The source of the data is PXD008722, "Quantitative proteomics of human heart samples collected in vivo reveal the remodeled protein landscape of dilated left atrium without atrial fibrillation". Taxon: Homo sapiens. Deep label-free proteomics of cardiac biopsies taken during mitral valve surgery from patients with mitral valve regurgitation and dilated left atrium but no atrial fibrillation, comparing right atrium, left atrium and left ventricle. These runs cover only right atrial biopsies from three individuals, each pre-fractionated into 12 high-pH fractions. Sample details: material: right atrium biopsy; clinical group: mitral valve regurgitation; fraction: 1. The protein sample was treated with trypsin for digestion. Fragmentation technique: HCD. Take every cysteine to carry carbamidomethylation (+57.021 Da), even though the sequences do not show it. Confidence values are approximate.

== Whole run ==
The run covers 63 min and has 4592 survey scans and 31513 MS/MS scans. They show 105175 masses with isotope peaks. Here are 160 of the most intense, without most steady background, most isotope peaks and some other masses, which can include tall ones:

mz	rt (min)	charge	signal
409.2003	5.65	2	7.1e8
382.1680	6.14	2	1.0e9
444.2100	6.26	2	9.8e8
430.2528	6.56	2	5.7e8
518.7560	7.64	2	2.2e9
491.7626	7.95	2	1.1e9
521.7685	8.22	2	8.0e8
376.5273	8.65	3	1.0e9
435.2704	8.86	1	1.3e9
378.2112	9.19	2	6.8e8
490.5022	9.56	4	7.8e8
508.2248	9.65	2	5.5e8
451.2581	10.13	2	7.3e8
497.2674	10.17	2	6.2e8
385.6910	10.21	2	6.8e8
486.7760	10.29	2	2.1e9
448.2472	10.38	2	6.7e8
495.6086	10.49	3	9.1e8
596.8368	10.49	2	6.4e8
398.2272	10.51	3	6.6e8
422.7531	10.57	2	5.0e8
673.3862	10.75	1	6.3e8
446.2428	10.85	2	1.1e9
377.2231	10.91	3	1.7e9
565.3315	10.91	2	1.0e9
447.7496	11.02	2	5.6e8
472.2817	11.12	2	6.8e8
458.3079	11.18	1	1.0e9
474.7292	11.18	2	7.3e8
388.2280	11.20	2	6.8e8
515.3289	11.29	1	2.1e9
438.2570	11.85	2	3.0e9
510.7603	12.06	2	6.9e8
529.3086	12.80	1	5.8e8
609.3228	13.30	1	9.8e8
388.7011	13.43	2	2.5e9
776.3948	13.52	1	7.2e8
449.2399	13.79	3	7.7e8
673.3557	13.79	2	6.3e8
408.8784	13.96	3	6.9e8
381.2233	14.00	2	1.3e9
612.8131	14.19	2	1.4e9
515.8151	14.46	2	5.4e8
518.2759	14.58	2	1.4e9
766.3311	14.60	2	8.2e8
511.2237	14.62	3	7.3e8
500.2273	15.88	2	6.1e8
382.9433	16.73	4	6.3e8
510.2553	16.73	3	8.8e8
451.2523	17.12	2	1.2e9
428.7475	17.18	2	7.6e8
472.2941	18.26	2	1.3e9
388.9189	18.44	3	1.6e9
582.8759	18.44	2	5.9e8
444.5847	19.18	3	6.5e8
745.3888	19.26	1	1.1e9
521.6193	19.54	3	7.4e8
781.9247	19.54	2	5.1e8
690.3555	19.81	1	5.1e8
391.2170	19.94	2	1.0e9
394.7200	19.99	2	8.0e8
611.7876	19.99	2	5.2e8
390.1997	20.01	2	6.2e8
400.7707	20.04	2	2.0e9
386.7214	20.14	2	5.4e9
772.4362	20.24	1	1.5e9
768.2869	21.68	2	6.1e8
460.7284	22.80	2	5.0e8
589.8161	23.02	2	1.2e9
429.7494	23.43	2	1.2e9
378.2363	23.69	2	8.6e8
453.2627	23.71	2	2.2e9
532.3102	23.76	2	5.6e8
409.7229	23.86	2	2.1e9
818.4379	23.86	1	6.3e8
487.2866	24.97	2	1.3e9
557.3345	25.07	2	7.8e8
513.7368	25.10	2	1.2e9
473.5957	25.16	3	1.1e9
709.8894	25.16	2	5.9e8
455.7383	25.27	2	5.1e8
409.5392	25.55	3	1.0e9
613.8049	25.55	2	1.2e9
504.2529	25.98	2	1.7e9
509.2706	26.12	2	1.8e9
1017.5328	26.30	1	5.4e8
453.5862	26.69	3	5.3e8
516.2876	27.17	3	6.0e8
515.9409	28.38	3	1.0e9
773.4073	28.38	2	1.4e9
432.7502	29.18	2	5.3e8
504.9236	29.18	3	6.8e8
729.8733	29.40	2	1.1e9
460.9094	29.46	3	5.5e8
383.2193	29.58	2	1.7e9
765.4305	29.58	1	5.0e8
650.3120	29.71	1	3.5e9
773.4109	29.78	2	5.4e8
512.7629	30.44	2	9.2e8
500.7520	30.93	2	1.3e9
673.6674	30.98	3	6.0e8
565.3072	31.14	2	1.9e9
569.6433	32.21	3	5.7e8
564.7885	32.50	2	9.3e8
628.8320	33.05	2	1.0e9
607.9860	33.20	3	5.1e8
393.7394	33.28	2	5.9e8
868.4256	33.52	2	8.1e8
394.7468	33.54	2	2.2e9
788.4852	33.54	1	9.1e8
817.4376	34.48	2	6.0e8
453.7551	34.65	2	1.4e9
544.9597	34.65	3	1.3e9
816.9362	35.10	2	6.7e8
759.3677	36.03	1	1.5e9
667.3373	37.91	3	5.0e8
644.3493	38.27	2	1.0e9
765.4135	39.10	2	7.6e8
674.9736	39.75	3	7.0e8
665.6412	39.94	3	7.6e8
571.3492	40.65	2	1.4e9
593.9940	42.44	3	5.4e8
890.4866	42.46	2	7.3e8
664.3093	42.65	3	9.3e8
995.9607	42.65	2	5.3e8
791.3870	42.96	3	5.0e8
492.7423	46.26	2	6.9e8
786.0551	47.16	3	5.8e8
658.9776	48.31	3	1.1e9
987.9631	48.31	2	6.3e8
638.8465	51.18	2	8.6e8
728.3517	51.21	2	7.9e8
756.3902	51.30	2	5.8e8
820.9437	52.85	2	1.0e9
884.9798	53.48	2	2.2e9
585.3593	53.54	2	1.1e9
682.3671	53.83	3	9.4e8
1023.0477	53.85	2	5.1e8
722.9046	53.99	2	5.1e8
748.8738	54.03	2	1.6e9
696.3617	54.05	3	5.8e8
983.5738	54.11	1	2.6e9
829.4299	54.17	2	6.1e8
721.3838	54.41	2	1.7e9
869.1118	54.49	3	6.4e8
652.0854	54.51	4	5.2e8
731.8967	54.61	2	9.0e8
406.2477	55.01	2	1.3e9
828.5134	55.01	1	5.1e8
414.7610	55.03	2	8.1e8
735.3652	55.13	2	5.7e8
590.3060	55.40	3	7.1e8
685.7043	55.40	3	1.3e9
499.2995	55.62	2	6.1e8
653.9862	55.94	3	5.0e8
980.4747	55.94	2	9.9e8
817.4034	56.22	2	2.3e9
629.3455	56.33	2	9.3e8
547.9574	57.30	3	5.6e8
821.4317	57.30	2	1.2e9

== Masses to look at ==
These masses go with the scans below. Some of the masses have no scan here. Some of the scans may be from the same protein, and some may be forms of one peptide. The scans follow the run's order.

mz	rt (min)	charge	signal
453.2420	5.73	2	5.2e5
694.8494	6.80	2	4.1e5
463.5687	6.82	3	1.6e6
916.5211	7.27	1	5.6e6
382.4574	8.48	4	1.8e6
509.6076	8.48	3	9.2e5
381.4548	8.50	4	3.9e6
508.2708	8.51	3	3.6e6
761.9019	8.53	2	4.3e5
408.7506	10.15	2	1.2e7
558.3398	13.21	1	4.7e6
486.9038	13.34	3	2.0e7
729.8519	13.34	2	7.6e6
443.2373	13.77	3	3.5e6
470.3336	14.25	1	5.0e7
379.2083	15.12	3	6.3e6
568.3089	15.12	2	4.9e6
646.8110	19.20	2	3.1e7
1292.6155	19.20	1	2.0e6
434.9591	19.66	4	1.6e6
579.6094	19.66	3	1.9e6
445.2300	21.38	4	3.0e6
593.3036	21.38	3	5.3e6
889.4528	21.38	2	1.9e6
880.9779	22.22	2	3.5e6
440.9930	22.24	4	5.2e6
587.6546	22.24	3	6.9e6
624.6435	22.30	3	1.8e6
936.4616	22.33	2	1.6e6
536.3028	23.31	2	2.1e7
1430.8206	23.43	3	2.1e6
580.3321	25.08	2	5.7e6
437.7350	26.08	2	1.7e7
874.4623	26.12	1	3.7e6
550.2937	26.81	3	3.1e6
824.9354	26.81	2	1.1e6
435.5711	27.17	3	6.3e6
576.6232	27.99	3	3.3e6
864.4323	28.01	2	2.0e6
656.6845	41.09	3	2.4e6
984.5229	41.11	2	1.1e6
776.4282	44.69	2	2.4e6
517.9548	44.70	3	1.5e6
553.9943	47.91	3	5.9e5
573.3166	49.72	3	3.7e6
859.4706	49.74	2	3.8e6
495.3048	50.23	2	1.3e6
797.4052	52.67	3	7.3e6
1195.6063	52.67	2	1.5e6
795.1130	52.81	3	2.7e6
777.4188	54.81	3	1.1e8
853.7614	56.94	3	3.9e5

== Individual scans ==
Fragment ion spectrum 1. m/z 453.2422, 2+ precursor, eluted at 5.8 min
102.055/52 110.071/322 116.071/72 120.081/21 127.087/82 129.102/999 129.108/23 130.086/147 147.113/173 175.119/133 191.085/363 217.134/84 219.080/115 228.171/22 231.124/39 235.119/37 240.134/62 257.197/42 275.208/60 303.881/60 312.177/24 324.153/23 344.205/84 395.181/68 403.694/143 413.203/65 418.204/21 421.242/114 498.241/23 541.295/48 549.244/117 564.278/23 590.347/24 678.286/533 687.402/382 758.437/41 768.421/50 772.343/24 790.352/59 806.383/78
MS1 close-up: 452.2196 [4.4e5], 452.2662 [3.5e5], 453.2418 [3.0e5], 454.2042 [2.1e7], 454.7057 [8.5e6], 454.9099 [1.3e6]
Best hit: M[+15.9949]APSVEKK (99%)
From: Cytoplasmic dynein 1 heavy chain 1 (DYNC1H1, Q14204)
Peak identities: 129.10 y1-H2O; 687.40 y6; 191.09 a2; 147.11 y1; 130.09 y1-NH3; 219.08 b2; 421.24 precursor-CH4SO²⁺; 344.21 y6²⁺; 413.20 int PSVE; 275.21 y2; 102.06 E immonium; 541.30 int PSVEK; 257.20 y2-H2O; 758.44 y7; 590.35 y5

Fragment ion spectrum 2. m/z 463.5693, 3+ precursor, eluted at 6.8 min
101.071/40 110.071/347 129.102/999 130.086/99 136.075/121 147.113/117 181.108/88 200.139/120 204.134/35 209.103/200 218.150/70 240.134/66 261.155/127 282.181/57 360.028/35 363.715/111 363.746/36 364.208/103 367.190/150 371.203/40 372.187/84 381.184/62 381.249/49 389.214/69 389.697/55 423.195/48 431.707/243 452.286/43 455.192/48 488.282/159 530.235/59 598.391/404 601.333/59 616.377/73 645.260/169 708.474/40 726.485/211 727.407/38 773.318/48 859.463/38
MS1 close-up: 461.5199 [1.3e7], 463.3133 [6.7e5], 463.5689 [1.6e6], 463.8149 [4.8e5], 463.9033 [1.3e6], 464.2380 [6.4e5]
Best hit: HAGTYDQKVQGGK (99%)
From: Tubulin polymerization-promoting protein (TPPP, O94811)
Peak identities: 129.10 y1-H2O; 110.07 H immonium; 209.10 b2; 645.26 b6; 488.28 y5; 261.16 y3; 136.08 Y immonium; 147.11 y1; 364.21 y7-NH3²⁺; 130.09 y1-NH3; 181.11 a2; 372.19 y4-NH3; 616.38 y6; 389.21 y4; 530.24 b5; 773.32 b7; 371.20 y4-H2O; 101.07 Q immonium; 859.46 y8; 727.41 y7-NH3; 204.13 y2

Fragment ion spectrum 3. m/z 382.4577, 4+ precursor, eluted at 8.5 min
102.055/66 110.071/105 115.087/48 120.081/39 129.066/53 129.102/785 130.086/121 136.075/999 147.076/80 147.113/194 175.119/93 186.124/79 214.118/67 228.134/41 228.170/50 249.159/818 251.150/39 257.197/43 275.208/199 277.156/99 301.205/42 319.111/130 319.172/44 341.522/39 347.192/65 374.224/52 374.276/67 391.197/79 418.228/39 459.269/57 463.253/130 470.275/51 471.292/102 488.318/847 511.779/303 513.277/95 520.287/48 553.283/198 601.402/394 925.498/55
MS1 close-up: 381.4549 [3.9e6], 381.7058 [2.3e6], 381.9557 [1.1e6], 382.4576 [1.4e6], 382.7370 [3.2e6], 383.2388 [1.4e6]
Best hit: SSTTKPPFKPHGSR (90%)
From: Histidine-rich glycoprotein (HRG, P04196)
Peak identities: 511.78 y9²⁺; 553.28 y5; 463.25 y8²⁺; 110.07 H immonium; 175.12 y1; 147.08 a2; 925.50 y8; 319.17 y3; 120.08 F immonium; 341.52 y9³⁺

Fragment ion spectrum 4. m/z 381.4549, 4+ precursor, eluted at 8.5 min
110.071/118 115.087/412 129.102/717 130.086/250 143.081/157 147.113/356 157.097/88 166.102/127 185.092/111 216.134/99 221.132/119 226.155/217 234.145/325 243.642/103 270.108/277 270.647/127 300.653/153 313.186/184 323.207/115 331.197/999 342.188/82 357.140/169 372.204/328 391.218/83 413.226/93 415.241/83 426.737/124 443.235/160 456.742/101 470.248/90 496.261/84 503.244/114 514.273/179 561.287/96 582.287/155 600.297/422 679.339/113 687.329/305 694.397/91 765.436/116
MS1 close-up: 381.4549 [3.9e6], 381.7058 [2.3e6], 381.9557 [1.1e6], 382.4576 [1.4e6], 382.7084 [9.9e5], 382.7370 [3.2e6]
Best hit: AANRTPPKSPGDPSK (99%)
From: Tubulin polymerization-promoting protein (TPPP, O94811)
Peak identities: 331.20 y3; 129.10 y1-H2O; 600.30 y6; 115.09 a2; 147.11 y1; 234.15 y2; 687.33 y7; 270.11 int PGD; 130.09 y1-NH3; 226.16 int PK; 313.19 y3-H2O; 514.27 b5; 357.14 int SPGD; 443.24 int ANRT; 143.08 b2; 582.29 y6-H2O; 300.65 y6²⁺; 166.10 y3²⁺; 323.21 int PPK; 503.24 y5; 185.09 int SP; 456.74 y9²⁺; 216.13 y2-H2O; 413.23 b4; 157.10 y3-H2O²⁺; 496.26 b5-H2O; 342.19 int ANR

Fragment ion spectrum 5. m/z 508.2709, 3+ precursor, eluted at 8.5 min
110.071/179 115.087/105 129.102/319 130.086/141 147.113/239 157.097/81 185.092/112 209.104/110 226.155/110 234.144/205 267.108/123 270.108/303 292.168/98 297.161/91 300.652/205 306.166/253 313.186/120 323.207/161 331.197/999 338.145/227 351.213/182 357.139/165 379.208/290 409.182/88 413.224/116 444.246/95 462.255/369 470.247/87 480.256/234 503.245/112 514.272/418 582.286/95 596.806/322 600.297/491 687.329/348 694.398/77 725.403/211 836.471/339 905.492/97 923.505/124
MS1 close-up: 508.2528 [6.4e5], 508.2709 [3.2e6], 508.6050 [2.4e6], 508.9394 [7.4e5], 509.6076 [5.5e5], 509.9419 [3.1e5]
The same neutral mass as scan 4, in a different charge state and at about the same time. The peaks in common include scan 4's b5, y1, y2, y3, y5, y6, y6²⁺ and y7.
Best hit: AANRTPPKSPGDPSK (99%)
From: Tubulin polymerization-promoting protein (TPPP, O94811)
Peak identities: 331.20 y3; 600.30 y6; 514.27 b5; 462.26 b9²⁺; 687.33 y7; 836.47 b8; 596.81 b12²⁺; 129.10 y1-H2O; 270.11 int PGD; 306.17 b6²⁺; 147.11 y1; 300.65 y6²⁺; 234.14 y2; 357.14 int SPGD; 323.21 int PPK; 130.09 y1-NH3; 923.51 b9; 313.19 y3-H2O; 413.22 b4; 503.25 y5; 185.09 int SP; 226.16 int PK; 115.09 a2; 905.49 b9-H2O; 582.29 y6-H2O; 297.16 b6-H2O²⁺; 157.10 y3-H2O²⁺

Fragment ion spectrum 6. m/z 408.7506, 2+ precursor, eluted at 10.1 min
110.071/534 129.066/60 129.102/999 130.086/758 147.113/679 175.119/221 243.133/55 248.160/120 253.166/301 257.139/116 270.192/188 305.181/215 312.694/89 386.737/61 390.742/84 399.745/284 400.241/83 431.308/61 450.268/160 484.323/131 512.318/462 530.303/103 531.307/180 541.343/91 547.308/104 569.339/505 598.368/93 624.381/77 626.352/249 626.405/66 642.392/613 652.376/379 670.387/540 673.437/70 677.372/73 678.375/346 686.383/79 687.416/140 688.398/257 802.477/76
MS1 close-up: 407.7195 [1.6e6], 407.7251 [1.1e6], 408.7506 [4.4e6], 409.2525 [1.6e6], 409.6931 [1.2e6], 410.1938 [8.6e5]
Best hit: IRIEGTK (95%)
From: Titin (TTN, Q8WZ42)
Peak identities: 129.10 y1-H2O; 130.09 y1-NH3; 147.11 y1; 642.39 a6; 670.39 b6; 569.34 b5; 512.32 b4; 652.38 b6-H2O; 253.17 b2-NH3; 399.75 precursor-H2O²⁺; 305.18 y3; 270.19 b2; 484.32 a4; 248.16 y2; 547.31 y5; 541.34 a5; 400.24 precursor-NH3²⁺; 686.38 y6-NH3; 243.13 int IE

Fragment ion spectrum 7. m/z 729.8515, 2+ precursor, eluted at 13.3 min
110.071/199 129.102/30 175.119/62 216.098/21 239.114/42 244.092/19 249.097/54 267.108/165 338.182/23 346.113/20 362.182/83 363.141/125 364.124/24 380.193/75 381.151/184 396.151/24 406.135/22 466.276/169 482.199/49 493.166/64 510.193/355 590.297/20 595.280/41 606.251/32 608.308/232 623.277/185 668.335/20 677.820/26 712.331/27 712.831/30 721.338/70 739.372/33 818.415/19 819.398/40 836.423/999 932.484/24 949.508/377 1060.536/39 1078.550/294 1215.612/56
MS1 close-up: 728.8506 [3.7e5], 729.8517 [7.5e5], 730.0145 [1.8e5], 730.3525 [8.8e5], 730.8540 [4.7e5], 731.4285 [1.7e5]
Best hit: NEHELPASDKYR (99%)
From: Titin (TTN, Q8WZ42)
Peak identities: 836.42 y7; 949.51 y8; 510.19 b4; 1078.55 y9; 608.31 y10²⁺; 110.07 H immonium; 623.28 b5; 381.15 b3; 466.28 y3; 267.11 int EH; 363.14 b3-H2O; 362.18 int HEL-H2O; 380.19 int HEL; 721.34 precursor-NH3²⁺; 493.17 b4-NH3; 175.12 y1; 1215.61 y10; 249.10 int EH-H2O; 482.20 a4; 239.11 int EH-CO; 595.28 a5; 819.40 y7-NH3; 1060.54 y9-H2O; 739.37 y6; 606.25 b5-NH3; 396.15 int EHE; 932.48 y8-NH3; 364.12 b3-NH3; 338.18 y2; 216.10 a2; 668.34 y5; 244.09 b2; 818.42 y7-H2O

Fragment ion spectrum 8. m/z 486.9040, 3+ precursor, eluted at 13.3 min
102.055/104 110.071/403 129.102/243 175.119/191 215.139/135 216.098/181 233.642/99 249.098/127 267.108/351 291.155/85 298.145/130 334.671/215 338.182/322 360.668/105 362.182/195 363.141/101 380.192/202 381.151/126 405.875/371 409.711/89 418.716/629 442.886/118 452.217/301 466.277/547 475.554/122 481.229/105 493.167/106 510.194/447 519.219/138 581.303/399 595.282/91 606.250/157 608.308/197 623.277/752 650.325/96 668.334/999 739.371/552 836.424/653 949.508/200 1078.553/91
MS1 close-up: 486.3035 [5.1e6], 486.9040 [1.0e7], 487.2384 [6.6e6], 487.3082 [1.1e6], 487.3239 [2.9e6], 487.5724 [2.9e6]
The same neutral mass as scan 7, at another charge and at about the same time. Shared peaks include scan 7's y2, y3, y5, y6, y7, y8, y9 and y10²⁺.
Best hit: NEHELPASDKYR (99%)
From: Titin (TTN, Q8WZ42)
Peak identities: 668.33 y5; 623.28 b5; 836.42 y7; 418.72 y7²⁺; 739.37 y6; 466.28 y3; 510.19 b4; 110.07 H immonium; 581.30 y4; 405.88 y10³⁺; 267.11 int EH; 338.18 y2; 334.67 y5²⁺; 380.19 int HEL; 949.51 y8; 608.31 y10²⁺; 362.18 int HEL-H2O; 175.12 y1; 216.10 a2; 606.25 b5-NH3; 249.10 int EH-H2O; 381.15 b3; 493.17 b4-NH3; 481.23 precursor-NH3³⁺; 360.67 b6²⁺; 102.06 E immonium; 363.14 b3-H2O; 233.64 y3²⁺; 650.33 y5-H2O; 1078.55 y9; 595.28 a5; 409.71 y7-H2O²⁺; 291.16 y4²⁺

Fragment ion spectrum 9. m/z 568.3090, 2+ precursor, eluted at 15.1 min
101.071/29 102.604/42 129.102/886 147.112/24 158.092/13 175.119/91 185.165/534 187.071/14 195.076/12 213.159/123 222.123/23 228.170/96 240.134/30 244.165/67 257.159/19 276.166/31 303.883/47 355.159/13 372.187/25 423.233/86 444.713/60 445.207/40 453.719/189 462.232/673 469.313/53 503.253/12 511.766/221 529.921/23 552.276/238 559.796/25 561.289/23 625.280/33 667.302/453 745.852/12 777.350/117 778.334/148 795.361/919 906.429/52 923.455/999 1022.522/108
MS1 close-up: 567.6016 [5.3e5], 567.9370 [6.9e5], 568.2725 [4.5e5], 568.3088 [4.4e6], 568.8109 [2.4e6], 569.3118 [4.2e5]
Best hit: IVKQDEFTR (99%)
From: Titin (TTN, Q8WZ42)
Peak identities: 923.46 y7; 795.36 y6; 462.23 y7²⁺; 185.17 a2; 667.30 y5; 552.28 y4; 511.77 y8²⁺; 453.72 y7-NH3²⁺; 778.33 y6-NH3; 213.16 b2; 777.35 y6-H2O; 1022.52 y8; 228.17 int VK; 175.12 y1; 423.23 y3; 469.31 b4; 906.43 y7-NH3; 276.17 y2; 101.07 Q immonium; 372.19 int KQD; 559.80 precursor-NH3²⁺; 257.16 int KQ; 158.09 y1-NH3; 503.25 y8-NH3²⁺

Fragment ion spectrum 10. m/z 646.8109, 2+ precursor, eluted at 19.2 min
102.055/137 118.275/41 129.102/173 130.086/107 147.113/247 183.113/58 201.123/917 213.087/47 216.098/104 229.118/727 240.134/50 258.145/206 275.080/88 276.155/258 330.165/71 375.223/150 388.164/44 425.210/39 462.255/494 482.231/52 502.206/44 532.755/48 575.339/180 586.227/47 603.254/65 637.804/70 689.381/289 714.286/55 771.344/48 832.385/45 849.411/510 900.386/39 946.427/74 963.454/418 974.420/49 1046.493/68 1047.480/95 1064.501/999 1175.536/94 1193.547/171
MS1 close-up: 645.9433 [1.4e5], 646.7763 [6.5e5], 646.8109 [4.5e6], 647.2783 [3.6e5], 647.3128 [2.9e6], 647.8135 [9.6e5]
Best hit: VETNCNLSVEK (99%)
From: Titin (TTN, Q8WZ42)
Peak identities: 1064.50 y9; 201.12 a2; 229.12 b2; 849.41 y7; 462.26 y4; 963.45 y8; 689.38 y6; 276.16 y2; 147.11 y1; 258.15 y2-H2O; 575.34 y5; 129.10 y1-H2O; 1193.55 y10; 375.22 y3; 102.06 E immonium; 130.09 y1-NH3; 216.10 int TN; 1047.48 y9-NH3; 1175.54 y10-H2O; 275.08 int NC; 946.43 y8-NH3; 330.17 b3; 637.80 precursor-H2O²⁺; 1046.49 y9-H2O; 482.23 y8²⁺; 532.76 y9²⁺; 586.23 b5-H2O; 832.39 y7-NH3; 388.16 int CNL; 502.21 int NCNL; 900.39 b8-H2O; 425.21 y7²⁺

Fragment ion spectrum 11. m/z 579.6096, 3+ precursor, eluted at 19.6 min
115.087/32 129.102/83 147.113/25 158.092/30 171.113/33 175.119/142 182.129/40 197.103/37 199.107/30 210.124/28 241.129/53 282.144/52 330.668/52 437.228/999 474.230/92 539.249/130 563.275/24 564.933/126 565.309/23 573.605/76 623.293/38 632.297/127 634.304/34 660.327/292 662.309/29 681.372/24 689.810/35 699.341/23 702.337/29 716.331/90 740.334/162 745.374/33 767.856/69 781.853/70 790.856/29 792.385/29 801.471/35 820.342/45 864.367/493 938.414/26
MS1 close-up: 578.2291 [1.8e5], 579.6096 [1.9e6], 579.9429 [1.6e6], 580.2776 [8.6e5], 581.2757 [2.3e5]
Best hit: TRTDSTSDGRPAWMR (99%)
From: Cytoplasmic dynein 1 heavy chain 1 (DYNC1H1, Q14204)
Peak identities: 437.23 y7²⁺; 864.37 b8; 660.33 y5; 740.33 y13²⁺; 175.12 y1; 539.25 b10²⁺; 632.30 y11²⁺; 474.23 b4; 716.33 b13²⁺; 573.61 precursor-H2O³⁺; 781.85 b14²⁺; 241.13 b2-NH3; 330.67 y5²⁺; 282.14 y4²⁺; 623.29 b12²⁺; 689.81 y12²⁺; 158.09 y1-NH3; 662.31 b6; 563.28 y4

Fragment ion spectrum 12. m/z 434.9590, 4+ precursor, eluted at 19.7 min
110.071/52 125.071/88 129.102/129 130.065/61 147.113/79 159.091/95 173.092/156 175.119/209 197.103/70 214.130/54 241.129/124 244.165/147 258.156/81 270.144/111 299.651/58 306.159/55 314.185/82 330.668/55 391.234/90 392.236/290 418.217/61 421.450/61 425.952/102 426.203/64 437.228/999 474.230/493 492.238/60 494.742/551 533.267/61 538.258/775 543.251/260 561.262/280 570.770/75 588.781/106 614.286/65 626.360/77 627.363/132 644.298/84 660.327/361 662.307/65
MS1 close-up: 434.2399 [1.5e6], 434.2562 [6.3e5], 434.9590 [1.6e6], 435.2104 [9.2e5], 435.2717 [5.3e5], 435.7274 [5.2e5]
The same neutral mass as scan 11, at another charge and at about the same time. The peaks in common include scan 11's b4, b6, y1, y5, y5²⁺ and y7²⁺.
Best hit: TRTDSTSDGRPAWMR (99%)
From: Cytoplasmic dynein 1 heavy chain 1 (DYNC1H1, Q14204)
Peak identities: 437.23 y7²⁺; 538.26 y9²⁺; 494.74 y8²⁺; 474.23 b4; 660.33 y5; 561.26 b5; 543.25 b5-H2O; 175.12 y1; 241.13 b2-NH3; 588.78 y10²⁺; 159.09 W immonium; 644.30 b6-H2O; 258.16 b2; 662.31 b6; 614.29 b12-H2O²⁺; 533.27 a5; 492.24 y3; 330.67 y5²⁺; 306.16 y2; 214.13 int GR

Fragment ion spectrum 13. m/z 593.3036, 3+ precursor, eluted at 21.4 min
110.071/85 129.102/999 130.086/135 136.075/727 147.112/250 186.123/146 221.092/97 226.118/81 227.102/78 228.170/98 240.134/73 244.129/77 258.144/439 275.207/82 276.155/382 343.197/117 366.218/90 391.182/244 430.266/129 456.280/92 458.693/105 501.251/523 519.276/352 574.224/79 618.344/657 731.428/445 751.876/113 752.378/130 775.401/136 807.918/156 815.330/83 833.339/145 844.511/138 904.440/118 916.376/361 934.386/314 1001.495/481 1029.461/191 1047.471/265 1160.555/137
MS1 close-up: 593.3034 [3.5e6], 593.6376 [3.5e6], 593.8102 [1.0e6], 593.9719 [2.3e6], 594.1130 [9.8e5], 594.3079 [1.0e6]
Best hit: YGTDHTSATLIVKDEK (99%)
From: Titin (TTN, Q8WZ42)
Peak identities: 129.10 y1-H2O; 136.08 Y immonium; 618.34 y5; 731.43 y6; 258.14 y2-H2O; 276.16 y2; 916.38 b9-H2O; 519.28 y4; 934.39 b9; 1047.47 b10; 147.11 y1; 391.18 y3; 1029.46 b10-H2O; 807.92 y15²⁺; 833.34 b8; 844.51 y7; 1160.56 b11; 130.09 y1-NH3; 752.38 b14²⁺ isotope; 343.20 int VKD; 751.88 b14²⁺; 458.69 b9-H2O²⁺; 228.17 int VK; 221.09 b2; 456.28 int IVKD; 366.22 y6²⁺; 110.07 H immonium; 815.33 b8-H2O; 574.22 b5; 244.13 int KD

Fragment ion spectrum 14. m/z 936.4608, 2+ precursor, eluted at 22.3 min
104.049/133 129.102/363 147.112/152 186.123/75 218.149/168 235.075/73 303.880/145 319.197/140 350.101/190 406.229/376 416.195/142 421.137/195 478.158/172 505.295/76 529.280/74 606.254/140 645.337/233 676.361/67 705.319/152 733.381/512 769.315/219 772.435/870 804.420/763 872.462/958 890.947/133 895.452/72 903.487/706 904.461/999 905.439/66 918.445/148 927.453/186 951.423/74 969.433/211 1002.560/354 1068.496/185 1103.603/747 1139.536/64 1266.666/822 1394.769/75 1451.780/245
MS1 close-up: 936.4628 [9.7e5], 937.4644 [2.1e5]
Best hit: M[+15.9949]SDAGKYTVVAGGNVSTAK (99%)
From: Titin (TTN, Q8WZ42)
Peak identities: 904.46 precursor-CH4SO²⁺; 1266.67 y13; 804.42 y9; 1103.60 y12; 903.49 y10; 733.38 y8; 406.23 y4; 129.10 y1-H2O; 1002.56 y11; 1451.78 y15; 769.32 b7; 969.43 b9; 421.14 b4; 350.10 b3; 927.45 precursor-H2O²⁺; 1068.50 b10; 478.16 b5; 218.15 y2; 147.11 y1; 705.32 b7-CH4SO; 319.20 y3; 606.25 b6; 505.30 y5; 1394.77 y14; 186.12 int GK; 951.42 b9-H2O; 235.08 b2; 676.36 y7; 905.44 b9-CH4SO; 1139.54 b11

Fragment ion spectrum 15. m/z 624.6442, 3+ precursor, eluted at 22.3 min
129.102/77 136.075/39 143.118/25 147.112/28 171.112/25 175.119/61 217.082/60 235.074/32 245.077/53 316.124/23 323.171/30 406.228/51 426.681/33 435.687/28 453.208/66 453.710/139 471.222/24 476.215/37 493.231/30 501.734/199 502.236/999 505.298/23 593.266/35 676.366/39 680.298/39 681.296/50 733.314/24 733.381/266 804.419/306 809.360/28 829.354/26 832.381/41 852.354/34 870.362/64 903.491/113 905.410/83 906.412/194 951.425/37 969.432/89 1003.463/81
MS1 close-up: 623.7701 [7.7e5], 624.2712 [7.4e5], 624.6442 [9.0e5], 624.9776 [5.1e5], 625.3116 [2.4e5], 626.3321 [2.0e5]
The same neutral mass as scan 14, in a different charge state and at about the same time. Recurring here: scan 14's b9, y1, y4, y5, y7, y8, y9 and y10.
Best hit: M[+15.9949]SDAGKYTVVAGGNVSTAK (99%)
From: Titin (TTN, Q8WZ42)
Peak identities: 804.42 y9; 733.38 y8; 903.49 y10; 969.43 b9; 129.10 y1-H2O; 870.36 b8; 406.23 y4; 136.08 Y immonium; 676.37 y7; 476.22 b9-H2O²⁺; 951.43 b9-H2O; 852.35 b8-H2O; 426.68 b8-H2O²⁺; 235.07 b2; 435.69 b8²⁺; 147.11 y1; 505.30 y5

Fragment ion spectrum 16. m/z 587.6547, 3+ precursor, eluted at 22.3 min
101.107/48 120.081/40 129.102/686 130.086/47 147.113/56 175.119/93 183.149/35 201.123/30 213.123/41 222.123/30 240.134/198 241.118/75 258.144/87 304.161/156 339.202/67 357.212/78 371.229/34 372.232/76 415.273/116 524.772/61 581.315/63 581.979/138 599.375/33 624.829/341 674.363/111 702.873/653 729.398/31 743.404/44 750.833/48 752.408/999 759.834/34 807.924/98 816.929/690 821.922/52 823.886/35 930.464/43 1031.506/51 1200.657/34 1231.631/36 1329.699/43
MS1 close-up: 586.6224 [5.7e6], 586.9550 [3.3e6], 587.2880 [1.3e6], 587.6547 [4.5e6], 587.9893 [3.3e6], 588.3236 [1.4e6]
Best hit: KEVGVSITGTTVREER (99%)
From: Titin (TTN, Q8WZ42)
Peak identities: 752.41 y14²⁺; 816.93 y15²⁺; 702.87 y13²⁺; 624.83 y11²⁺; 240.13 b2-H2O; 304.16 y2; 581.98 precursor-NH3³⁺; 674.36 y12²⁺; 807.92 y15-H2O²⁺; 175.12 y1; 258.14 b2; 357.21 b3; 241.12 b2-NH3; 339.20 b3-H2O; 581.32 y10²⁺; 524.77 y9²⁺; 1031.51 y9-NH3; 101.11 a1; 743.40 y14-H2O²⁺; 1329.70 y12-H2O; 930.46 y8-NH3; 1231.63 y11-NH3; 729.40 b14²⁺; 201.12 int SI

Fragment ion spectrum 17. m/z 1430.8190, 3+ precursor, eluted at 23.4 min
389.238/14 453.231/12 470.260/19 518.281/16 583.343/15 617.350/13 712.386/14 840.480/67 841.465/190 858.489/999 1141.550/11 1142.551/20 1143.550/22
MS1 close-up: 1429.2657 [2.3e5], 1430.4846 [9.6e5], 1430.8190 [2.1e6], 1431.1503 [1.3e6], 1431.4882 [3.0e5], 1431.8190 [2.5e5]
Best hit: no reliable match

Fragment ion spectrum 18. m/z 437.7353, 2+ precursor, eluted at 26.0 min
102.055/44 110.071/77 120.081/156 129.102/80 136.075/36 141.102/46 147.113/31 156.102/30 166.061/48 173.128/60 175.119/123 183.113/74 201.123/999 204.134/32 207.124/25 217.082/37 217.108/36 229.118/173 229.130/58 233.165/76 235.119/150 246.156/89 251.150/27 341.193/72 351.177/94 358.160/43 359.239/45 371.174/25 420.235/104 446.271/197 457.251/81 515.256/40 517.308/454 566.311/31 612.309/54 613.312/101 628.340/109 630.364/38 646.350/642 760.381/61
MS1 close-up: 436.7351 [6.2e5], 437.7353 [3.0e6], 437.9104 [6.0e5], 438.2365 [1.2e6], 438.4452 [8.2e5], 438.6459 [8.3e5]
Best hit: DLEASIAR (99%)
From: Cytoplasmic dynein 1 heavy chain 1 (DYNC1H1, Q14204)
Peak identities: 201.12 a2; 646.35 y6; 517.31 y5; 446.27 y4; 229.12 b2; 175.12 y1; 628.34 y6-H2O; 246.16 y2; 229.13 y2-NH3; 359.24 y3; 102.06 E immonium; 358.16 b3

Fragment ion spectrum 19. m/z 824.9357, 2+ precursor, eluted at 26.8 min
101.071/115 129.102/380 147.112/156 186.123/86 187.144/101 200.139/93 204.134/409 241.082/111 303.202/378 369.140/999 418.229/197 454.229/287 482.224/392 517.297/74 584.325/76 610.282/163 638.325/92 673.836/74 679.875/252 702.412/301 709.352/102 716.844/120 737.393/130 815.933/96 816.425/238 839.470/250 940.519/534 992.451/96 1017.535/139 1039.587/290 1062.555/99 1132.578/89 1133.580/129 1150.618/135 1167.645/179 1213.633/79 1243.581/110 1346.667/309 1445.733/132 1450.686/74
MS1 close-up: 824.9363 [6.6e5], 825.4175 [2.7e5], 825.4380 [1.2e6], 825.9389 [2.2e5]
Best hit: [-17.0265]-QEQIQVTHGKVDVGK (99%)
From: Titin (TTN, Q8WZ42)
Peak identities: 369.14 b3; 940.52 y9; 204.13 y2; 482.22 b4; 129.10 y1-H2O; 303.20 y3; 1346.67 b12; 702.41 y7; 1039.59 y10; 454.23 a4; 839.47 y8; 816.43 precursor-NH3²⁺; 418.23 y4; 1167.65 y11; 610.28 b5; 147.11 y1; 1150.62 y11-NH3; 1445.73 b13; 101.07 Q immonium; 241.08 b2; 709.35 b6; 815.93 precursor-H2O²⁺; 1132.58 b10; 186.12 y2-H2O; 1213.63 b11-H2O; 584.33 y11²⁺; 673.84 b12²⁺; 517.30 y5

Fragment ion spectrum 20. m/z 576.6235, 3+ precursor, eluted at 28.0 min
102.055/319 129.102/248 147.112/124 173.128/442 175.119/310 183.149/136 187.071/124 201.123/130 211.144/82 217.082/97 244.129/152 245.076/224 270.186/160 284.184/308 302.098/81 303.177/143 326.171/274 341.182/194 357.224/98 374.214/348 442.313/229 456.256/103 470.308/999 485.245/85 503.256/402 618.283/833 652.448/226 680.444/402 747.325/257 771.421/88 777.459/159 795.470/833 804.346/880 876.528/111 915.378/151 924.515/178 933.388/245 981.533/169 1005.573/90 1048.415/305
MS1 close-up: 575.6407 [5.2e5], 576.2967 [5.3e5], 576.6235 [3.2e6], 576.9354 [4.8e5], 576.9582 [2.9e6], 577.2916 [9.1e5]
Best hit: LRSIPLDEGEDEAQR (99%)
From: Cytoplasmic dynein 1 heavy chain 1 (DYNC1H1, Q14204)
Peak identities: 470.31 b4; 804.35 y7; 618.28 y5; 795.47 b7; 173.13 int SI-CO; 503.26 y4; 680.44 b6; 374.21 y3; 102.06 E immonium; 175.12 y1; 284.18 b5²⁺; 1048.42 y9; 326.17 int PLD; 747.33 y6; 933.39 y8; 442.31 a4; 652.45 a6; 245.08 int DE; 924.52 b8; 981.53 b9; 777.46 b7-H2O; 915.38 y8-H2O; 303.18 y2; 183.15 int IP-CO; 201.12 int SI; 187.07 int EG; 357.22 b3; 217.08 int DE-CO; 485.25 y4-H2O; 211.14 int IP; 302.10 int DEG

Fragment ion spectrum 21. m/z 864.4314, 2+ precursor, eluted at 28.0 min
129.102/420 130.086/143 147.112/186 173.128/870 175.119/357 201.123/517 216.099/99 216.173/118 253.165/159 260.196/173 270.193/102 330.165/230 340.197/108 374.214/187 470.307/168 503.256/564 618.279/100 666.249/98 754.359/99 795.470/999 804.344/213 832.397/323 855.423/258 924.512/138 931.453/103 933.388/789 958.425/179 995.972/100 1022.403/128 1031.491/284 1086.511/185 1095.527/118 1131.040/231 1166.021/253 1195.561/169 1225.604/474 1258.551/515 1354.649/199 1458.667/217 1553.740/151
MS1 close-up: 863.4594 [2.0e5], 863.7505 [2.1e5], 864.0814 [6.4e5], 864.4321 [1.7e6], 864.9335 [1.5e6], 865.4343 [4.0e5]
Same neutral mass as scan 20, at another charge and at about the same time. The peaks in common include that scan's b7, b8, y1, y3, y4, y5, y7 and y8.
Best hit: LRSIPLDEGEDEAQR (99%)
From: Cytoplasmic dynein 1 heavy chain 1 (DYNC1H1, Q14204)
Peak identities: 795.47 b7; 173.13 int SI-CO; 933.39 y8; 503.26 y4; 201.12 int SI; 1258.55 y11; 1225.60 b11; 175.12 y1; 855.42 precursor-H2O²⁺; 1458.67 y13; 804.34 y7; 1354.65 b12; 374.21 y3; 470.31 b4; 253.17 b2-NH3; 1553.74 b14; 924.51 b8; 340.20 b3-NH3; 270.19 b2; 618.28 y5

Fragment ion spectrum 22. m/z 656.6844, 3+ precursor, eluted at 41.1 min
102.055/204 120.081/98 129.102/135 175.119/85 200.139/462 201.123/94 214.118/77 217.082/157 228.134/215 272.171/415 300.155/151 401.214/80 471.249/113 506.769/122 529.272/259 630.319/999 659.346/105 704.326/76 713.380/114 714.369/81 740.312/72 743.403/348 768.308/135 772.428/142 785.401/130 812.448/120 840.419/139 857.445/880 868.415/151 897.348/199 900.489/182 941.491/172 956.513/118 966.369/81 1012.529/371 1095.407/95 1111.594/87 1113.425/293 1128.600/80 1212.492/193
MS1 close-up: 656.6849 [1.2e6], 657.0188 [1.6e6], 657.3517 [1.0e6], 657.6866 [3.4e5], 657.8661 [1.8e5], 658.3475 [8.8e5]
Best hit: NIEKVEVEAVNITQEPR (99%)
From: Titin (TTN, Q8WZ42)
Peak identities: 630.32 y5; 857.45 y7; 200.14 a2; 272.17 y2; 1012.53 b9; 743.40 y6; 529.27 y4; 228.13 b2; 102.06 E immonium; 941.49 b8; 840.42 y7-NH3; 506.77 b9²⁺; 812.45 b7; 956.51 y8; 713.38 b6; 471.25 b8²⁺; 1111.59 b10; 175.12 y1; 401.21 y3; 214.12 int VN
Likely interfering peptide: LADIQIEQLNR (2+), giving 300.16 b3; 659.35 y5; 772.43 y6; 900.49 y7; 1128.60 y9

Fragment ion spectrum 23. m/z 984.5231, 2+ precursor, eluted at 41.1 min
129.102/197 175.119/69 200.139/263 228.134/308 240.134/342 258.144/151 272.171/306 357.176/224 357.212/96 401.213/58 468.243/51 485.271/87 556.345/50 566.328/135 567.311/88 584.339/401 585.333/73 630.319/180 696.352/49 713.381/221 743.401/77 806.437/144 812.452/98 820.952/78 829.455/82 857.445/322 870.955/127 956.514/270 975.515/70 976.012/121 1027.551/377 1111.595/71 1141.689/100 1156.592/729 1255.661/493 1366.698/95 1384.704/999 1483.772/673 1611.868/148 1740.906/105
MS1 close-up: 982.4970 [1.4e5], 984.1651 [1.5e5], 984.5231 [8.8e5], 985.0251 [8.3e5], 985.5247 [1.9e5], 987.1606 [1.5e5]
The same neutral mass as scan 22, at another charge and at about the same time. Recurring here: that scan's b10, y1, y2, y3, y5, y6, y7 and y8.
Best hit: NIEKVEVEAVNITQEPR (99%)
From: Titin (TTN, Q8WZ42)
Peak identities: 1384.70 y12; 1156.59 y10; 1483.77 y13; 1255.66 y11; 584.34 b5; 1027.55 y9; 240.13 int EK-H2O; 857.45 y7; 228.13 b2; 272.17 y2; 956.51 y8; 200.14 a2; 357.18 b3; 713.38 b6; 630.32 y5; 258.14 int EK; 1611.87 y14; 806.44 y14²⁺; 566.33 b5-H2O; 870.96 y15²⁺; 976.01 precursor-NH3²⁺; 1740.91 y15; 812.45 b7; 357.21 int EKV; 1366.70 y12-H2O; 567.31 b5-NH3; 485.27 b4; 743.40 y6; 1111.60 b10; 975.52 precursor-H2O²⁺; 175.12 y1; 401.21 y3; 468.24 b4-NH3; 556.35 a5; 696.35 b6-NH3

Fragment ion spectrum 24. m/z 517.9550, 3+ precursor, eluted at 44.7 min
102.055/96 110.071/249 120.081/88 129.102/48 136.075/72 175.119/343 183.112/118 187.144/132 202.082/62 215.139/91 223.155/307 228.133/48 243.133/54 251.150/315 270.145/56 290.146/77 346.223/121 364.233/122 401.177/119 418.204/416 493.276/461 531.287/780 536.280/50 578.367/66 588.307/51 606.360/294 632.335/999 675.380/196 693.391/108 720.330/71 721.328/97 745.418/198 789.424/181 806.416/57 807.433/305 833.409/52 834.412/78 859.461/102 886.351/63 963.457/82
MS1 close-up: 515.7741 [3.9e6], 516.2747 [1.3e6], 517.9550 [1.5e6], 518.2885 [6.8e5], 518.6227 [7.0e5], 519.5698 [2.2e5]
Best hit: HILELSNLTIQDR (99%)
From: Titin (TTN, Q8WZ42)
Peak identities: 632.34 y5; 531.29 y4; 493.28 b4; 418.20 y3; 175.12 y1; 251.15 b2; 223.16 a2; 807.43 b7; 606.36 b5; 110.07 H immonium; 745.42 y6; 675.38 b6-H2O; 789.42 b7-H2O; 187.14 int LT-CO; 364.23 b3; 346.22 b3-H2O; 401.18 y3-NH3; 693.39 b6; 859.46 y7; 102.06 E immonium; 215.14 int LT; 290.15 y2; 578.37 a5; 202.08 int SN; 243.13 int LE; 228.13 int NL

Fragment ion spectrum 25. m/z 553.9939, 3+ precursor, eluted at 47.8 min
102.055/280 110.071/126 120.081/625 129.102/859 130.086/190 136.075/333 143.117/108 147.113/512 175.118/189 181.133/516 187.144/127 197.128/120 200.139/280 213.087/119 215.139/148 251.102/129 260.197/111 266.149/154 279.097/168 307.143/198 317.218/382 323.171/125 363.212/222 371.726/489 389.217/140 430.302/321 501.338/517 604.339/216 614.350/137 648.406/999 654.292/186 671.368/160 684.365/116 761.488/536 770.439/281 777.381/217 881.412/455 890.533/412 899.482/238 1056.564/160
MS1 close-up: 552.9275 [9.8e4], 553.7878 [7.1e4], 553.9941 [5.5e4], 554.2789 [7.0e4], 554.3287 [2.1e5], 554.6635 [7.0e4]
Best hit: KLKDEGVELFAIGIK (99%)
From: Collagen alpha-1(XII) chain (COL12A1, Q99715)
Peak identities: 648.41 y6; 129.10 y1-H2O; 120.08 F immonium; 761.49 y7; 501.34 y5; 147.11 y1; 890.53 y8; 317.22 y3; 430.30 y4; 770.44 b7; 102.06 E immonium; 899.48 b8; 130.09 y1-NH3; 671.37 b6; 389.22 int FAIG; 614.35 b5; 260.20 y2

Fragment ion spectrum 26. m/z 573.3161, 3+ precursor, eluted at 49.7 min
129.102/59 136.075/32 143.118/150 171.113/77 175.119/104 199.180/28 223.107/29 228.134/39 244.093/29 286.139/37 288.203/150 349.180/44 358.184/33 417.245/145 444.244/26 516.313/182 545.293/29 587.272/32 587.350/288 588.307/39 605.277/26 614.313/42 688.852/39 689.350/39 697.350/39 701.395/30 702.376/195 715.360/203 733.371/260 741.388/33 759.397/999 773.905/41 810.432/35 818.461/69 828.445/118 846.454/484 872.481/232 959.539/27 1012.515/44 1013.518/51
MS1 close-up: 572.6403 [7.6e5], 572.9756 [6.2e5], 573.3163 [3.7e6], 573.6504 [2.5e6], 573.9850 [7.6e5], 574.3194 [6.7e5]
Best hit: KLSDTSTLIGDAVELR (99%)
From: Titin (TTN, Q8WZ42)
Peak identities: 759.40 y7; 846.45 b8; 587.35 y5; 733.37 b7; 872.48 y8; 715.36 b7-H2O; 702.38 y6; 516.31 y4; 143.12 int IG-CO; 288.20 y2; 417.25 y3; 828.45 b8-H2O; 175.12 y1; 171.11 int IG; 818.46 a8; 614.31 b6-H2O; 286.14 int IGD; 358.18 b7-H2O²⁺; 741.39 y7-H2O; 545.29 b5; 244.09 int GDA; 959.54 b9; 444.24 b4

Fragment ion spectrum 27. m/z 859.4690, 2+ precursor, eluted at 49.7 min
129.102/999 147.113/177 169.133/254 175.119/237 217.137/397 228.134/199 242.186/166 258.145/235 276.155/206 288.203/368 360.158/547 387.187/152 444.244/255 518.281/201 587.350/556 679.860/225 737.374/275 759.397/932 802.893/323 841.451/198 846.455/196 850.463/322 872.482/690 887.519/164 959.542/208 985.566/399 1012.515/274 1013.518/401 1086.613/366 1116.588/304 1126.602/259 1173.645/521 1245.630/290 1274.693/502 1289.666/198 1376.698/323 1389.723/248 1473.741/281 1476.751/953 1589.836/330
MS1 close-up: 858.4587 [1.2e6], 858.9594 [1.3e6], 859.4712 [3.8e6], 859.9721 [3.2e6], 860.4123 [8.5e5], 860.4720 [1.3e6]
The same neutral mass as scan 26, at another charge and at about the same time. The peaks in common include that scan's b4, b8, b9, y1, y2, y5, y7 and y8.
Best hit: KLSDTSTLIGDAVELR (99%)
From: Titin (TTN, Q8WZ42)
Peak identities: 1476.75 y14; 759.40 y7; 872.48 y8; 587.35 y5; 1173.65 y11; 1274.69 y12; 985.57 y9; 288.20 y2; 1086.61 y10; 1589.84 y15; 850.46 precursor-H2O²⁺; 444.24 b4; 1389.72 y13; 175.12 y1; 959.54 b9; 846.46 b8; 242.19 b2

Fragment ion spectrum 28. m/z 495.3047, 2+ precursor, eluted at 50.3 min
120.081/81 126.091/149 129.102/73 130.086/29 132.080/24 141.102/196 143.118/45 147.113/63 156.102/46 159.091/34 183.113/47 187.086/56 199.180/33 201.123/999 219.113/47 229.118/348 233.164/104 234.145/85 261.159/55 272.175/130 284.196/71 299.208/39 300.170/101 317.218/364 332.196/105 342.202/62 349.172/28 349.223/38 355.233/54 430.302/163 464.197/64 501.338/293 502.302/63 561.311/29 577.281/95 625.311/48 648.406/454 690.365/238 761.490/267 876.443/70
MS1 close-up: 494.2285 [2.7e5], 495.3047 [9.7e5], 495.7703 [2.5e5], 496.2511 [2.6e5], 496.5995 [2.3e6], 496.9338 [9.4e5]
Relative to scan 25, the neutral mass is about 670.37 Da lighter. The peaks in common include that scan's y1, y3, y4, y5, y6 and y7. Moved by the same mass: scan 25's b8 to 229.12 (b2 here).
Best hit: VELFAIGIK (99%)
From: Collagen alpha-1(XII) chain (COL12A1, Q99715)
Peak identities: 201.12 a2; 648.41 y6; 317.22 y3; 229.12 b2; 501.34 y5; 761.49 y7; 430.30 y4; 332.20 int LFA; 233.16 int LF-CO; 120.08 F immonium; 129.10 y1-H2O; 284.20 int IGI; 147.11 y1; 342.20 b3; 261.16 int LF; 355.23 int AIGI; 219.11 int FA; 299.21 y3-H2O; 130.09 y1-NH3

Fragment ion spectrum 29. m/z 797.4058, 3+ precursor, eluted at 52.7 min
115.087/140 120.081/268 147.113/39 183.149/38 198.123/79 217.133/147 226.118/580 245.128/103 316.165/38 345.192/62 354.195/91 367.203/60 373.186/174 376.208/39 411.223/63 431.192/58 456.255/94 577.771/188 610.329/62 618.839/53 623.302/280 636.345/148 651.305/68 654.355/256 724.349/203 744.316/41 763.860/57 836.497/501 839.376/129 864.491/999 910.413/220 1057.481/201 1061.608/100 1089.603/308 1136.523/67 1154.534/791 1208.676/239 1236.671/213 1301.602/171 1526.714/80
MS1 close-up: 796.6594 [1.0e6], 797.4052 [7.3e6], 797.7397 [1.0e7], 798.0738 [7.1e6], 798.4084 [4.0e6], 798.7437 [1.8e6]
Best hit: VRAEPTPLPQFPFADTPDTYK (99%)
From: Titin (TTN, Q8WZ42)
Peak identities: 864.49 b8; 1154.53 y10; 226.12 int PQ; 836.50 a8; 1089.60 b10; 623.30 y5; 120.08 b2-NH3²⁺; 654.36 b6; 1208.68 a11; 910.41 y8; 1236.67 b11; 724.35 y6; 1057.48 y9; 577.77 y10²⁺; 373.19 int PQF; 1301.60 y11; 636.35 b6-H2O; 217.13 int FP-CO; 839.38 y7; 245.13 int FP; 1061.61 a10; 456.26 b4; 1526.71 y13; 198.12 int PQ-CO; 651.31 y11²⁺; 1136.52 y10-H2O; 411.22 y3; 610.33 b11-NH3²⁺; 367.20 b7-H2O²⁺; 431.19 int PFAD; 763.86 y13²⁺; 618.84 b11²⁺; 376.21 b7²⁺; 147.11 y1; 316.17 int PFA

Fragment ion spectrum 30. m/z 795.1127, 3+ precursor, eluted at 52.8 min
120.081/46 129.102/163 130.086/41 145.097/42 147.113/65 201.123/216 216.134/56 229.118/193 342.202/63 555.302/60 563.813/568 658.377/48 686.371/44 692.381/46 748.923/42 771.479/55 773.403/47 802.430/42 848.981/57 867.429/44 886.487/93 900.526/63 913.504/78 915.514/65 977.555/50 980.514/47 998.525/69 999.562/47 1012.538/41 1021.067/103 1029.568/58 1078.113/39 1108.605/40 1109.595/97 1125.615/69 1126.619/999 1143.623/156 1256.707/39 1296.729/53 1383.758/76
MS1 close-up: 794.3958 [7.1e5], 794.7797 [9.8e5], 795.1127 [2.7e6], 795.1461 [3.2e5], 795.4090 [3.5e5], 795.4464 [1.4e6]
Best hit: DLLSKESLLSGIPEEQRLNLK via the M+1 peak (99%)
From: Titin (TTN, Q8WZ42)
Peak identities: 1126.62 y9; 563.81 y9²⁺; 201.12 a2; 229.12 b2; 129.10 y1-H2O; 1143.62 b11; 1021.07 y18²⁺; 1109.60 y9-NH3; 886.49 b8; 913.50 y16²⁺; 1383.76 y12; 1125.62 b11-H2O; 147.11 y1; 900.53 y7; 342.20 b3; 555.30 y9-NH3²⁺; 1029.57 y8; 848.98 y15²⁺; 216.13 int SK; 771.48 y6; 1296.73 y11; 977.56 y17²⁺; 658.38 a6; 773.40 b7; 999.56 b9; 692.38 y12²⁺; 686.37 b6; 748.92 y13²⁺; 130.09 y1-NH3; 1012.54 y8-NH3; 1108.61 y9-H2O; 1256.71 b12

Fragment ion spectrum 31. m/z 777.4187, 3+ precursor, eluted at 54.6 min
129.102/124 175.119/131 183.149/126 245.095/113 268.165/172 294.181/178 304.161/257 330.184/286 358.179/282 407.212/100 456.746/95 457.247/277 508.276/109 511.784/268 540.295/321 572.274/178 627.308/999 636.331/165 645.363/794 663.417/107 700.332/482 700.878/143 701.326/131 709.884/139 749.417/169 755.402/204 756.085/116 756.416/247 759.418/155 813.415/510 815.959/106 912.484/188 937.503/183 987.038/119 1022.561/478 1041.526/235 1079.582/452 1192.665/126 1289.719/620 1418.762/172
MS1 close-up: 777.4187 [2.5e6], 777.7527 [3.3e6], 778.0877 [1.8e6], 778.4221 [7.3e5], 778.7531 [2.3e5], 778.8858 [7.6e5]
Best hit: not identified

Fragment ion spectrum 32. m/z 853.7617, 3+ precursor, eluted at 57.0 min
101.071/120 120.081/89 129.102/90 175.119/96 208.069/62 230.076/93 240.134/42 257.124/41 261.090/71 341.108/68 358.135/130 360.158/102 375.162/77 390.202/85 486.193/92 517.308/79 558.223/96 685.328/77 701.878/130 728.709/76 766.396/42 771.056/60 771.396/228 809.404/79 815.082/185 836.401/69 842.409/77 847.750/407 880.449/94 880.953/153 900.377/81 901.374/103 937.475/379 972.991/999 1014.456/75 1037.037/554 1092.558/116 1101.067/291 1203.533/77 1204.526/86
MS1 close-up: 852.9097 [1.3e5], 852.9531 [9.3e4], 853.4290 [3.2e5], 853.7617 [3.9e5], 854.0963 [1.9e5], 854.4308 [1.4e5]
Best hit: DNQQKANEVEQMIRDLEASIAR via the M+1 peak (90%)
From: Cytoplasmic dynein 1 heavy chain 1 (DYNC1H1, Q14204)
Peak identities: 972.99 y17²⁺; 1037.04 y18²⁺; 847.75 precursor-NH3³⁺; 937.48 y16²⁺; 1101.07 y19²⁺; 815.08 y21³⁺; 880.95 y15²⁺ isotope; 701.88 y12²⁺; 358.14 b3; 101.07 Q immonium; 1092.56 y19-NH3²⁺; 175.12 y1; 880.45 y15²⁺; 230.08 b2; 486.19 b4; 517.31 y5; 685.33 b6; 341.11 b3-NH3; 766.40 y13²⁺; 257.12 int QQ

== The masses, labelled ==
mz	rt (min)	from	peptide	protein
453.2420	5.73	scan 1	M[+15.9949]APSVEKK	DYNC1H1
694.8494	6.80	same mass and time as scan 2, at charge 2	HAGTYDQKVQGGK	TPPP
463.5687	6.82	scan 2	HAGTYDQKVQGGK	TPPP
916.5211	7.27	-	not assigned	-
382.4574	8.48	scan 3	SSTTKPPFKPHGSR	HRG
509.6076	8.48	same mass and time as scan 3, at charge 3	SSTTKPPFKPHGSR	HRG
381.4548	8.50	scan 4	AANRTPPKSPGDPSK	TPPP
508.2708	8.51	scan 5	AANRTPPKSPGDPSK	TPPP
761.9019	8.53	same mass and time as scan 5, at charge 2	AANRTPPKSPGDPSK	TPPP
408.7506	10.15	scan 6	IRIEGTK	TTN
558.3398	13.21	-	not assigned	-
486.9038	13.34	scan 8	NEHELPASDKYR	TTN
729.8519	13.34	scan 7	NEHELPASDKYR	TTN
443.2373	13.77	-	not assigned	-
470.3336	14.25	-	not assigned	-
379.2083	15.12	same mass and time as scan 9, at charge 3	IVKQDEFTR	TTN
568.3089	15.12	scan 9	IVKQDEFTR	TTN
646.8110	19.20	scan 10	VETNCNLSVEK	TTN
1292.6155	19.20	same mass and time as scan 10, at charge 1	VETNCNLSVEK	TTN
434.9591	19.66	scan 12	TRTDSTSDGRPAWMR	DYNC1H1
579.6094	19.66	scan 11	TRTDSTSDGRPAWMR	DYNC1H1
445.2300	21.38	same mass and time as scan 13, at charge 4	YGTDHTSATLIVKDEK	TTN
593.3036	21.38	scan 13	YGTDHTSATLIVKDEK	TTN
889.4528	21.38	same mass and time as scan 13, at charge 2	YGTDHTSATLIVKDEK	TTN
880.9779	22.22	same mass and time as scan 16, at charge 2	KEVGVSITGTTVREER	TTN
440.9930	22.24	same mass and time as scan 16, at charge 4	KEVGVSITGTTVREER	TTN
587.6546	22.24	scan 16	KEVGVSITGTTVREER	TTN
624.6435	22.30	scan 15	M[+15.9949]SDAGKYTVVAGGNVSTAK	TTN
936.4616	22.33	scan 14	M[+15.9949]SDAGKYTVVAGGNVSTAK	TTN
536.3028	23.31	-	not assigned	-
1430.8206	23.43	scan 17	not assigned	-
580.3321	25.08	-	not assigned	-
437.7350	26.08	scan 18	DLEASIAR	DYNC1H1
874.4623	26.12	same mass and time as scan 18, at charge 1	DLEASIAR	DYNC1H1
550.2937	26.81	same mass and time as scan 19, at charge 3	[-17.0265]-QEQIQVTHGKVDVGK	TTN
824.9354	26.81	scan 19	[-17.0265]-QEQIQVTHGKVDVGK	TTN
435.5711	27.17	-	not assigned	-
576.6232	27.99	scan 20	LRSIPLDEGEDEAQR	DYNC1H1
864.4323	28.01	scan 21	LRSIPLDEGEDEAQR	DYNC1H1
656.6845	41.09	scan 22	NIEKVEVEAVNITQEPR	TTN
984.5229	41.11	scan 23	NIEKVEVEAVNITQEPR	TTN
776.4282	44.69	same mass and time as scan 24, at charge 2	HILELSNLTIQDR	TTN
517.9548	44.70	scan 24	HILELSNLTIQDR	TTN
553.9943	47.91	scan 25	KLKDEGVELFAIGIK	COL12A1
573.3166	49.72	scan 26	KLSDTSTLIGDAVELR	TTN
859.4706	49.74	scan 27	KLSDTSTLIGDAVELR	TTN
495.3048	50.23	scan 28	VELFAIGIK	COL12A1
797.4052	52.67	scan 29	VRAEPTPLPQFPFADTPDTYK	TTN
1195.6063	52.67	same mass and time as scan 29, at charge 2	VRAEPTPLPQFPFADTPDTYK	TTN
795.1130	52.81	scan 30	DLLSKESLLSGIPEEQRLNLK via the M+1 peak	TTN
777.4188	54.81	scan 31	not assigned	-
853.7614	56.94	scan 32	DNQQKANEVEQMIRDLEASIAR via the M+1 peak	DYNC1H1

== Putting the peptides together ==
- Scans 1, 11, 12, 18, 20, 21 and 32: 5 peptides of Cytoplasmic dynein 1 heavy chain 1 (DYNC1H1, Q14204). These scans cover residues 178-185, 2382-2396, 3425-3446 and 4364-4378 of its 4646 residues.
- Scans 2, 4 and 5: 2 peptides of Tubulin polymerization-promoting protein (TPPP, O94811). These scans cover residues 10-24 and 207-219 of its 219 residues.
- Scans 6, 7, 8, 9, 10, 13, 14, 15, 16, 19, 22, 23, 24, 26, 27, 29 and 30: 13 peptides of Titin (TTN, Q8WZ42). These scans cover residues 683-697, 871-891, 900-915, 1604-1610, 1783-1798, 2522-2532, 3121-3139, 4059-4079, 4104-4120, 4533-4545, 6387-6398, 7483-7498 and 8243-8251 of its 34350 residues.
- Scans 25 and 28: 2 peptides of Collagen alpha-1(XII) chain (COL12A1, Q99715). These scans cover residues 1322-1336 of its 3063 residues.